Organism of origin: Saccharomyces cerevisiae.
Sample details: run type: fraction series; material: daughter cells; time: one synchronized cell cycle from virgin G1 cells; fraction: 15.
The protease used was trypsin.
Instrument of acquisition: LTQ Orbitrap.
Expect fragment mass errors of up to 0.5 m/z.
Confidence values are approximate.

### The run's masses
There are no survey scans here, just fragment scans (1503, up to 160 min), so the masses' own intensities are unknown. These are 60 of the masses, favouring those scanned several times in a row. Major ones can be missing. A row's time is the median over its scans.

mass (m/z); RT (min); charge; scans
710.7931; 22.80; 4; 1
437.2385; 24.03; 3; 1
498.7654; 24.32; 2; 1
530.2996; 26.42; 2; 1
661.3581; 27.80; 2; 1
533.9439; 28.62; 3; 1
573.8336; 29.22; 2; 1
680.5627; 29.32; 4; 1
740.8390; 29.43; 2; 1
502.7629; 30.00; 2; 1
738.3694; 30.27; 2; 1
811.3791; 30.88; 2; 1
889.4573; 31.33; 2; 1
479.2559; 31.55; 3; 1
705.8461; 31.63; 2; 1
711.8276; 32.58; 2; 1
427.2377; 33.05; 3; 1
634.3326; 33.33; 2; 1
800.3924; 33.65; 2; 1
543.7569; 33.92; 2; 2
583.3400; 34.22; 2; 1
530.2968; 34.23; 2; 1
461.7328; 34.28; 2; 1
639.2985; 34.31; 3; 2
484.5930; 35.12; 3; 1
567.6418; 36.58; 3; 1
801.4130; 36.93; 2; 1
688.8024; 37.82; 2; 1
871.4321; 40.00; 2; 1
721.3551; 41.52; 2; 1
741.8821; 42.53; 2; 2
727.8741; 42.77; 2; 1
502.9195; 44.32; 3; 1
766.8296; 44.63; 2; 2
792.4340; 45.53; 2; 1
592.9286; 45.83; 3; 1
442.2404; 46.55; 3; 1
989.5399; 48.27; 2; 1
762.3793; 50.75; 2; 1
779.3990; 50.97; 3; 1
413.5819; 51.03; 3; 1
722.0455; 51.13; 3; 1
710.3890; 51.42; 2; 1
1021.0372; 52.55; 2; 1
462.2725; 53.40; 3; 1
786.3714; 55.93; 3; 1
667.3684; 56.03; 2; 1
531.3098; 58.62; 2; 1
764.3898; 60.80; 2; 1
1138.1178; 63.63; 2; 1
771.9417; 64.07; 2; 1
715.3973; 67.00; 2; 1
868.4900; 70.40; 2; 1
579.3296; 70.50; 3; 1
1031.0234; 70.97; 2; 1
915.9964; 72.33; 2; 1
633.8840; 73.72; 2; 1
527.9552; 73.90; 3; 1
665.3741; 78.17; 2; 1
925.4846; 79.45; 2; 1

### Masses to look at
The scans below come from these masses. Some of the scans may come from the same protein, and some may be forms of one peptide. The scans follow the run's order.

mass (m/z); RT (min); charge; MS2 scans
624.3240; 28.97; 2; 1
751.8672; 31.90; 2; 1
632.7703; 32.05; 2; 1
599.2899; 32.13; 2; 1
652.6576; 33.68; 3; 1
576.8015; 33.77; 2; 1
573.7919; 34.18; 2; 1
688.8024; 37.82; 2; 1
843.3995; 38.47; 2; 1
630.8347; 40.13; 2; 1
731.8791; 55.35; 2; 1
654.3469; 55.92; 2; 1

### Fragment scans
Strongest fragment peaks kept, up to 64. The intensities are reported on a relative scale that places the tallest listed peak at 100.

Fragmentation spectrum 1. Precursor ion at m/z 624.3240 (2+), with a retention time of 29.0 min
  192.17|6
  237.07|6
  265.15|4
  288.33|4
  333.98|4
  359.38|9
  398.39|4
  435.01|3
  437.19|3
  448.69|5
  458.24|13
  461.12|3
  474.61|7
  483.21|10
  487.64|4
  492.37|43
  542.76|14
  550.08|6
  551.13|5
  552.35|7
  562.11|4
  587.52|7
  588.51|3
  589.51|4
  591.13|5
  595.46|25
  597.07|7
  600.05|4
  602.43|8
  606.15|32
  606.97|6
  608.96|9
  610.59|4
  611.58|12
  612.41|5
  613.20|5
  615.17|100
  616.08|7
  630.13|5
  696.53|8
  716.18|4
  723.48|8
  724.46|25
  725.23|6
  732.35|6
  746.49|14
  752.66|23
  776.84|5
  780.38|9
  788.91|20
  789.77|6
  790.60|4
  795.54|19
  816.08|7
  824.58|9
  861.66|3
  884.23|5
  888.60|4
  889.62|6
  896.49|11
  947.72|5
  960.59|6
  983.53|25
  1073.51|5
Explained peaks: 288.33 is y2, 359.38 is y3, 458.24 is y4, 595.46 is y5, 724.46 is y6, 795.54 is y7, 398.39 is y7++, 896.49 is y8, 983.53 is y9, 492.37 is y9++, 542.76 is y10++, 265.15 is b2, 960.59 is b9, 1073.51 is b10, 237.07 is a2, 615.17 is precursor-H2O++
Candidate sequences: {"YTSTAEHVAIR": "99%"}

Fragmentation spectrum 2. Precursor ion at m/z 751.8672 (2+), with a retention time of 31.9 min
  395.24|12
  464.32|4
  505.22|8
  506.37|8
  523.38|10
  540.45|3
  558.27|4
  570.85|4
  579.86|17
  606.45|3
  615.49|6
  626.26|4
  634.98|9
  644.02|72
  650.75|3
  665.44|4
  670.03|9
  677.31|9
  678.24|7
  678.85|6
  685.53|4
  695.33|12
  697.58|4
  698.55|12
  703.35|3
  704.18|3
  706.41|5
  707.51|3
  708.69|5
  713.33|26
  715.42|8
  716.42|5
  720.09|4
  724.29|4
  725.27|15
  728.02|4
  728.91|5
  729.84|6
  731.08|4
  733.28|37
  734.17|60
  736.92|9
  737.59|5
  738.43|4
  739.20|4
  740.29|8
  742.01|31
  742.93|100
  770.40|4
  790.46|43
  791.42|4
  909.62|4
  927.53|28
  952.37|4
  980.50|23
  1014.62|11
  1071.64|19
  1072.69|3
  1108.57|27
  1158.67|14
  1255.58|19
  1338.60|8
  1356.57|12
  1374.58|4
Explained peaks: 395.24 is y3, 523.38 is y4, 733.28 is y6, 790.46 is y7, 927.53 is y8, 464.32 is y8++, 1014.62 is y9, 1071.64 is y10, 1158.67 is y11, 579.86 is y11++, 615.49 is y12++, 644.02 is y13++, 713.33 is b8, 770.40 is b9, 980.50 is b11, 1108.57 is b12, 1255.58 is b13, 1356.57 is b14, 505.22 is y4-H2O, 506.37 is y4-NH3, 715.42 is y6-H2O, 909.62 is y8-H2O, 634.98 is y13-H2O++, 558.27 is b7-H2O, 695.33 is b8-H2O, 1338.60 is b14-H2O, 670.03 is b14-H2O++, 742.93 is precursor-H2O++, 791.42 is y7 iso1, 1072.69 is y10 iso1
Candidate sequences: {"SEGASGSHGPIQFTK": "99%"}

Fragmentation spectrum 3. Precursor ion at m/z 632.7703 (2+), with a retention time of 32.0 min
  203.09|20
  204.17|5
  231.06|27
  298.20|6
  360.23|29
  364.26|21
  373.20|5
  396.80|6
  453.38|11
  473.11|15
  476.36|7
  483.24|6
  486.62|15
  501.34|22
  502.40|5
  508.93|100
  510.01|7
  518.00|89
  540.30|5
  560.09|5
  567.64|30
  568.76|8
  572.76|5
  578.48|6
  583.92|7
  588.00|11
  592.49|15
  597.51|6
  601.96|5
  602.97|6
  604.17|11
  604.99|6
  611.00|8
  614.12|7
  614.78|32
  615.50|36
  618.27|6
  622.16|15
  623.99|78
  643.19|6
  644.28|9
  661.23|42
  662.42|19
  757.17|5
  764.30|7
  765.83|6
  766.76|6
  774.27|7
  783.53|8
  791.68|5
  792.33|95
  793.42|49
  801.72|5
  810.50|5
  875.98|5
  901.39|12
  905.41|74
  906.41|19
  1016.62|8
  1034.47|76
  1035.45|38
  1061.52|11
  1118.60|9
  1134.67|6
Explained peaks: 364.26 is y3, 501.34 is y4, 661.23 is y5, 792.33 is y6, 396.80 is y6++, 905.41 is y7, 453.38 is y7++, 1034.47 is y8, 518.00 is y8++, 567.64 is y9++, 231.06 is b2, 360.23 is b3, 473.11 is b4, 604.17 is b5, 764.30 is b6, 901.39 is b7, 1061.52 is b8, 1118.60 is b9, 483.24 is y4-H2O, 644.28 is y5-NH3, 774.27 is y6-H2O, 508.93 is y8-H2O++, 203.09 is a2, 623.99 is precursor-H2O++, 502.40 is y4 iso1, 662.42 is y5 iso1, 793.42 is y6 iso1, 906.41 is y7 iso1, 1035.45 is y8 iso1
Candidate sequences: {"MVEIMC[+57.0215]HC[+57.0215]GK": "99%"}

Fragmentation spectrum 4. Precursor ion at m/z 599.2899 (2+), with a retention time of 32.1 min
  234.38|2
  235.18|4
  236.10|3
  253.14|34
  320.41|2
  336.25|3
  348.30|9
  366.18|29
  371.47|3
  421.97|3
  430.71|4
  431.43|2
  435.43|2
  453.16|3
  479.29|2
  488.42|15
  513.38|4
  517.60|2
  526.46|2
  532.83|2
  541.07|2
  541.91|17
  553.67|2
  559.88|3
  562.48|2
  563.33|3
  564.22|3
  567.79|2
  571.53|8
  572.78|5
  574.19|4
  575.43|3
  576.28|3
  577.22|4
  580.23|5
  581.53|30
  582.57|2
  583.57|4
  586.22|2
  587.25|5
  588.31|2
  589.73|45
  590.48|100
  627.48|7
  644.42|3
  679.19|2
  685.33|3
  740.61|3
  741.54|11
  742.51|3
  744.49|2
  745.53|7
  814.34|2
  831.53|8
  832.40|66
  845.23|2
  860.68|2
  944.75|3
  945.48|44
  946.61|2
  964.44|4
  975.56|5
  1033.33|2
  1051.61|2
Explained peaks: 513.38 is y4, 644.42 is y5, 745.53 is y6, 832.40 is y7, 945.48 is y8, 541.91 is y9++, 253.14 is b2, 366.18 is b3, 453.16 is b4, 685.33 is b6, 336.25 is y3-NH3, 235.18 is b2-H2O, 348.30 is b3-H2O, 590.48 is precursor-H2O++, 946.61 is y8 iso1
Candidate sequences: {"DHISTMC[+57.0215]LSK[+6.0201]": "99%"}

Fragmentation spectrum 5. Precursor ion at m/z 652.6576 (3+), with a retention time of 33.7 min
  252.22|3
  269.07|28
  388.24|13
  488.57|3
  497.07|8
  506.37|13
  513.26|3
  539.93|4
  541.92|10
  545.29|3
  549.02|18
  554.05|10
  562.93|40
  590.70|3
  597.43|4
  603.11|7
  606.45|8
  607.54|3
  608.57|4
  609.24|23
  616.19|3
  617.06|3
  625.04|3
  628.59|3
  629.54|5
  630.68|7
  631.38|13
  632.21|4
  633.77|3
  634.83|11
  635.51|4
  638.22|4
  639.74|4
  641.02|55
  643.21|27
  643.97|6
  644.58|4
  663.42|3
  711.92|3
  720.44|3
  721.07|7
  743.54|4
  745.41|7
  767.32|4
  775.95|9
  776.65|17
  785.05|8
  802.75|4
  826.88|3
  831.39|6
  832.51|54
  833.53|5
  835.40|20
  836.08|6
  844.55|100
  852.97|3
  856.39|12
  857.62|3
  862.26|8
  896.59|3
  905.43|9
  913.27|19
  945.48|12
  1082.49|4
Against scan 4, the neutral mass is about 758.39 Da heavier. Recurring here: scan 4's y4, y6, y7, y8 and y9++.
Explained peaks: 513.26 is y4, 745.41 is y6, 832.51 is y7, 945.48 is y8, 1082.49 is y9, 541.92 is y9++, 844.55 is y14++, 913.27 is y15++, 609.24 is y15+++, 269.07 is b2, 506.37 is b8++, 562.93 is b9++, 606.45 is b10++, 835.40 is y14-H2O++, 856.39 is b7-H2O, 554.05 is b9-H2O++, 833.53 is y7 iso1
Candidate sequences: {"MHLQDK[+6.0201]DHISTMC[+57.0215]LSK[+6.0201]": "99%"}

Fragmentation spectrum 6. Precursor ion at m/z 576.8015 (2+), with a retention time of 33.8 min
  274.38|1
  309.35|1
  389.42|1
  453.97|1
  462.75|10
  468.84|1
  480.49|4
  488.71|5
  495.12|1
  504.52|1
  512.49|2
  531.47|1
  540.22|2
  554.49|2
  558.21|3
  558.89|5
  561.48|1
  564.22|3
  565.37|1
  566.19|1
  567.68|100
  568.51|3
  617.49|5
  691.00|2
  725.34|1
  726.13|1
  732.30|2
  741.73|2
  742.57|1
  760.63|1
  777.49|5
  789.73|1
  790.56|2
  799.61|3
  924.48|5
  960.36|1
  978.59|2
Explained peaks: 480.49 is y4, 617.49 is y5, 777.49 is y6, 924.48 is y7, 462.75 is y7++, 567.68 is precursor-H2O++
Candidate sequences: {"EVFC[+57.0215]HSLVR[+6.0201]": "99%"}

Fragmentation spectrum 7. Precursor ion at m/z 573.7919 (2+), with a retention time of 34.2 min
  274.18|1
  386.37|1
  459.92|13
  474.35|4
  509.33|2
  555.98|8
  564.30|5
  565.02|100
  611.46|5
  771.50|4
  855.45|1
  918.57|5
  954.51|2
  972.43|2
Compared with scan 6, the neutral mass is about 6.02 Da lighter. Moved by the same mass, divided by the ion's charge: that scan's y4 to 474.35, y5 to 611.46, y6 to 771.50, y7 to 918.57, y7++ to 459.92.
Explained peaks: 274.18 is y2, 474.35 is y4, 611.46 is y5, 771.50 is y6, 918.57 is y7, 459.92 is y7++, 509.33 is y8++, 972.43 is b8, 855.45 is b7-H2O, 954.51 is b8-H2O, 565.02 is precursor-H2O++
Candidate sequences: {"EVFC[+57.0215]HSLVR": "99%"}

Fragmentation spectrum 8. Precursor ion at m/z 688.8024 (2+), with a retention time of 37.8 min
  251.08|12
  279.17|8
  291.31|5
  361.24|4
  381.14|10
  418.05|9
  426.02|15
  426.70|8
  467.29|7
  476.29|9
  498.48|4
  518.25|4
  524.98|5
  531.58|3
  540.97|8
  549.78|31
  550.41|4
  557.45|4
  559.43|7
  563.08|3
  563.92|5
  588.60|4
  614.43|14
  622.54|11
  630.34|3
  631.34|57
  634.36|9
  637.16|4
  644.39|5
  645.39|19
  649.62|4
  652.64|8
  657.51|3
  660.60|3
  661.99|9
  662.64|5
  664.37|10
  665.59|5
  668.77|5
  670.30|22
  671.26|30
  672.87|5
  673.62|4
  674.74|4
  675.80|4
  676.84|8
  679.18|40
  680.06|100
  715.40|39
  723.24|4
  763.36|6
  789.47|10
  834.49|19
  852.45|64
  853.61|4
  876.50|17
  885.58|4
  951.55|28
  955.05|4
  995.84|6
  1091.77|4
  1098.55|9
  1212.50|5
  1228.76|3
Explained peaks: 291.31 is y3, 614.43 is y5, 715.40 is y6, 852.45 is y7, 951.55 is y8, 476.29 is y8++, 1098.55 is y9, 549.78 is y9++, 631.34 is y10++, 279.17 is b2, 763.36 is b6, 834.49 is y7-H2O, 540.97 is y9-H2O++, 622.54 is y10-H2O++, 644.39 is b5-H2O, 645.39 is b5-NH3, 1212.50 is b10-H2O, 251.08 is a2, 634.36 is a5, 680.06 is precursor-H2O++, 853.61 is y7 iso1
Candidate sequences: {"DYFVHTC[+57.0215]YSGK": "99%"}

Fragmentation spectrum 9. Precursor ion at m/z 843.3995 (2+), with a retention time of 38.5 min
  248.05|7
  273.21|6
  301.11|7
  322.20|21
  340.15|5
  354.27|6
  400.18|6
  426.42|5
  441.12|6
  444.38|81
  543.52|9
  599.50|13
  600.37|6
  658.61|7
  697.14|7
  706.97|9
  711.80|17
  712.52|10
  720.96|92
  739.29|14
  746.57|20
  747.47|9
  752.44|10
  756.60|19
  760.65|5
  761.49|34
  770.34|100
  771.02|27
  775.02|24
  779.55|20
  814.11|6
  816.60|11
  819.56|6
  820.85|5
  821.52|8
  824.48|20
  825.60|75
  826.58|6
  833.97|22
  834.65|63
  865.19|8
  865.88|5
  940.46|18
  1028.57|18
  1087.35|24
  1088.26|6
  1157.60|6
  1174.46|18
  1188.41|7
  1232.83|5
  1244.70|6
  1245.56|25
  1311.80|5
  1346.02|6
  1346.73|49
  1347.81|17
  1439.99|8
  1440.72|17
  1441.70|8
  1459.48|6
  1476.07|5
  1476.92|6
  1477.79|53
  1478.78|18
Explained peaks: 752.44 is y6, 1028.57 is y8, 1245.56 is y10, 1346.73 is y11, 1477.79 is y12, 739.29 is y12++, 775.02 is y13++, 340.15 is b3, 441.12 is b4, 821.52 is b7, 322.20 is b3-H2O, 834.65 is precursor-H2O++, 1347.81 is y11 iso1, 1478.78 is y12 iso1
Candidate sequences: {"HAMTGC[+57.0215]YLFSHEVK[+6.0201]": "99%"}

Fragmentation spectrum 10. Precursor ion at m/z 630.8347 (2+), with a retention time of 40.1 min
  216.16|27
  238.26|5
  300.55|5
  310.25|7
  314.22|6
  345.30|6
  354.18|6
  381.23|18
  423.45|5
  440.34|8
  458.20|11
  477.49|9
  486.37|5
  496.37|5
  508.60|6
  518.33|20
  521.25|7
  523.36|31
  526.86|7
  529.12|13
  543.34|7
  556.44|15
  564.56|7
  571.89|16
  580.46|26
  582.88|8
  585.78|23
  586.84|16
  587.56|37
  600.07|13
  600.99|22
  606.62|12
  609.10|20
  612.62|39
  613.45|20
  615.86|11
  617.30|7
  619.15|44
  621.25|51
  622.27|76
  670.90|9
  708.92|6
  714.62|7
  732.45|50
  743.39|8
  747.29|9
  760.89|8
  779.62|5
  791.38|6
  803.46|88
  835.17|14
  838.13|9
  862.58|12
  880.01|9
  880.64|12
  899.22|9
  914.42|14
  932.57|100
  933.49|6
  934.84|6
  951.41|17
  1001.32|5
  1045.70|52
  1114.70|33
Explained peaks: 310.25 is y2, 381.23 is y3, 518.33 is y4, 732.45 is y6, 803.46 is y7, 932.57 is y8, 1045.70 is y9, 523.36 is y9++, 580.46 is y10++, 216.16 is b2, 458.20 is b4, 743.39 is b7, 880.64 is b8, 951.41 is b9, 1114.70 is b10, 440.34 is b4-H2O, 862.58 is b8-H2O, 622.27 is precursor-H2O++
Candidate sequences: {"TNIEALTHAYK": "99%"}

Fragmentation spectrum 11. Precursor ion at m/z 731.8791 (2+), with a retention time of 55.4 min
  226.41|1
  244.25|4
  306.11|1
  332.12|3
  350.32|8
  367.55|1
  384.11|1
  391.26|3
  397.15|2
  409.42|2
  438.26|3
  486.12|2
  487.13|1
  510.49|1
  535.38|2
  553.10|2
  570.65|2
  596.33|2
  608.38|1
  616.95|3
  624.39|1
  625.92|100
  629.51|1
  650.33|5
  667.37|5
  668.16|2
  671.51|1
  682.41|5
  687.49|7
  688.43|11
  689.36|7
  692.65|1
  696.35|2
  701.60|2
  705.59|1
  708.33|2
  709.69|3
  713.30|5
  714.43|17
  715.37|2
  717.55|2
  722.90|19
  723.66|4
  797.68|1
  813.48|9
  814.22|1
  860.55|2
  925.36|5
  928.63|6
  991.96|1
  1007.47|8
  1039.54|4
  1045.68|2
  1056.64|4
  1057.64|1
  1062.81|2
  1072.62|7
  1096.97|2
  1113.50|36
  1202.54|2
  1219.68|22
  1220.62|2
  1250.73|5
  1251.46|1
Explained peaks: 244.25 is y2, 391.26 is y3, 813.48 is y6, 928.63 is y7, 1056.64 is y8, 1113.50 is y9, 1250.73 is y10, 625.92 is y10++, 682.41 is y11++, 350.32 is b3, 535.38 is b5, 650.33 is b6, 1072.62 is b9, 1219.68 is b10, 1039.54 is y8-NH3, 616.95 is y10-H2O++, 722.90 is precursor-H2O++, 1057.64 is y8 iso1, 1220.62 is b10 iso1
Candidate sequences: {"VIHGQDFQFFPK": "99%"}

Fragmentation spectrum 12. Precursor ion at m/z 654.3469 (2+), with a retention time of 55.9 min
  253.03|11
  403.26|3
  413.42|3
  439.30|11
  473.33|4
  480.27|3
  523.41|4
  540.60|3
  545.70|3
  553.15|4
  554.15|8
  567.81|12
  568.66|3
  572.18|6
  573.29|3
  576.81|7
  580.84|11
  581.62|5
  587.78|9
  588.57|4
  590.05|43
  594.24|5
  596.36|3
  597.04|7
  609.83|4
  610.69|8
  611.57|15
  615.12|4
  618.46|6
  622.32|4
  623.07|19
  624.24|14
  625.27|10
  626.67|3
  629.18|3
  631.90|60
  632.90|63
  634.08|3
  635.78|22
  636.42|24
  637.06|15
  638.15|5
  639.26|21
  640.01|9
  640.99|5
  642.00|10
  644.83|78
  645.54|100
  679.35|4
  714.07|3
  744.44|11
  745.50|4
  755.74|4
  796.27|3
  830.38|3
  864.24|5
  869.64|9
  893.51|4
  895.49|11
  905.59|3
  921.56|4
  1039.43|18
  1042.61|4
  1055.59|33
Explained peaks: 413.42 is y3, 611.57 is y5, 869.64 is y8, 1055.59 is y9, 597.04 is y10++, 253.03 is b2, 439.30 is b3, 553.15 is b4, 796.27 is b7, 895.49 is b8, 1042.61 is b9, 622.32 is b5-H2O, 679.35 is b6-H2O, 645.54 is precursor-H2O++
Candidate sequences: {"DHWNSGVVFLK[+6.0201]": "99%"}

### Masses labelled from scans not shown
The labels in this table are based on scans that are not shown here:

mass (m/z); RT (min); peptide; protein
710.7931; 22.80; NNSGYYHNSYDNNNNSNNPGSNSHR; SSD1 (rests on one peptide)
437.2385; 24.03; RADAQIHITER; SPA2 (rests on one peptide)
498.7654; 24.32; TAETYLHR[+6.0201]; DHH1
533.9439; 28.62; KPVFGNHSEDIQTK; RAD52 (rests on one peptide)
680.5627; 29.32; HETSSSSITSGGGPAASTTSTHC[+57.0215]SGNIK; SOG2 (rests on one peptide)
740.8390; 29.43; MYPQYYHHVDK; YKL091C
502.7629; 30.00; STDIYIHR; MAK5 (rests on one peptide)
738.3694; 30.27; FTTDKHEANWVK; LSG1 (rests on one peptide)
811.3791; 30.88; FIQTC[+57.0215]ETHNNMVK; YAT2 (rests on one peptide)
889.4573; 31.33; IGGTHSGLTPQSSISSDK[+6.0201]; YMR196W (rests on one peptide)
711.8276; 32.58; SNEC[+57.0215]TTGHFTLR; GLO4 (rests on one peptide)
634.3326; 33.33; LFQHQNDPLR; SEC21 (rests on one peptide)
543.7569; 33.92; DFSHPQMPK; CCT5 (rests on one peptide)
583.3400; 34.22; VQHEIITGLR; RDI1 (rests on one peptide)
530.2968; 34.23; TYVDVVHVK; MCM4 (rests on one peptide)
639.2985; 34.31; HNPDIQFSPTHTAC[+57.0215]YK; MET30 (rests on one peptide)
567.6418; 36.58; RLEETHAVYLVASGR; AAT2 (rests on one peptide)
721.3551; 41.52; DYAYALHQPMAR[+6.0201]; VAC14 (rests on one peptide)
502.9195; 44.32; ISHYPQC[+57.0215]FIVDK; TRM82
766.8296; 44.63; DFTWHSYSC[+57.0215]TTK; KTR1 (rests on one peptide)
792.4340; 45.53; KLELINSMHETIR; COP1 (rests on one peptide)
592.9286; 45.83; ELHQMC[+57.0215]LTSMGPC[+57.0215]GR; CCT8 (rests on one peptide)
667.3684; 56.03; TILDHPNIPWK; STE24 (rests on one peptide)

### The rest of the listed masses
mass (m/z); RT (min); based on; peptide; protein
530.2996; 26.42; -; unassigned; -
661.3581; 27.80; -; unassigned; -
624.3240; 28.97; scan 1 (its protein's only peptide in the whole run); YTSTAEHVAIR; TAH1 (rests on one peptide)
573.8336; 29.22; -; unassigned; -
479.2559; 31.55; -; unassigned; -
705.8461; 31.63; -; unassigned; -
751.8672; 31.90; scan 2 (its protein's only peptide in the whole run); SEGASGSHGPIQFTK; PRP45 (rests on one peptide)
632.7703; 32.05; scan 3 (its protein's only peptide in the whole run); MVEIMC[+57.0215]HC[+57.0215]GK; FAP1 (rests on one peptide)
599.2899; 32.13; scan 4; DHISTMC[+57.0215]LSK[+6.0201]; GCD6
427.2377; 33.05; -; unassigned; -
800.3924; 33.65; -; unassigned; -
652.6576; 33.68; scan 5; MHLQDK[+6.0201]DHISTMC[+57.0215]LSK[+6.0201]; GCD6
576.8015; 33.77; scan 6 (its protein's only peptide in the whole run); EVFC[+57.0215]HSLVR[+6.0201]; VAS1 (rests on one peptide)
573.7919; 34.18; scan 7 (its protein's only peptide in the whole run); EVFC[+57.0215]HSLVR; VAS1 (rests on one peptide)
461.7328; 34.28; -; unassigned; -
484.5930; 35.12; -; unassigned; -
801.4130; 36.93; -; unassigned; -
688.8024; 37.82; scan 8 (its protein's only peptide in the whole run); DYFVHTC[+57.0215]YSGK; NGL1 (rests on one peptide)
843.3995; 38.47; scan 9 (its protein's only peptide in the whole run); HAMTGC[+57.0215]YLFSHEVK[+6.0201]; PMT1 (rests on one peptide)
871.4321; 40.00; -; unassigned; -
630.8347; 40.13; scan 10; TNIEALTHAYK; IPI3
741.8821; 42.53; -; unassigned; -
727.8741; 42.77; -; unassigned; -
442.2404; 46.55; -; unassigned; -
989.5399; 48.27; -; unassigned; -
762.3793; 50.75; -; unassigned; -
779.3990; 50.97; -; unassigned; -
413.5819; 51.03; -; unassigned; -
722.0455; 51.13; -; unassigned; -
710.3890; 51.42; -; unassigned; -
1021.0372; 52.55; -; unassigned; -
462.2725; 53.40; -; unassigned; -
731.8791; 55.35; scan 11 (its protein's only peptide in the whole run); VIHGQDFQFFPK; ISW2 (rests on one peptide)
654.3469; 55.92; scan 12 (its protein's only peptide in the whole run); DHWNSGVVFLK[+6.0201]; FYV10 (rests on one peptide)
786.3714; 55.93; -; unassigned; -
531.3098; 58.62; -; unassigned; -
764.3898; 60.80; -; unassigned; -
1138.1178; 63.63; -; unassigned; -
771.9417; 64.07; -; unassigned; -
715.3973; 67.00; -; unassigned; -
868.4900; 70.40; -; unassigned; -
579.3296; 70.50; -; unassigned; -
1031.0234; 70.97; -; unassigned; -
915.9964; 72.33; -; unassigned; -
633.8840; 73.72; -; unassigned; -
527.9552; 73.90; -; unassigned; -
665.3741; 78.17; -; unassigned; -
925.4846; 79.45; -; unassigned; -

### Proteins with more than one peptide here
- Scans 4 and 5: 2 peptides of Translation initiation factor eIF2B subunit epsilon (GCD6, P32501). These scans cover residues 155-170 of its 712 residues.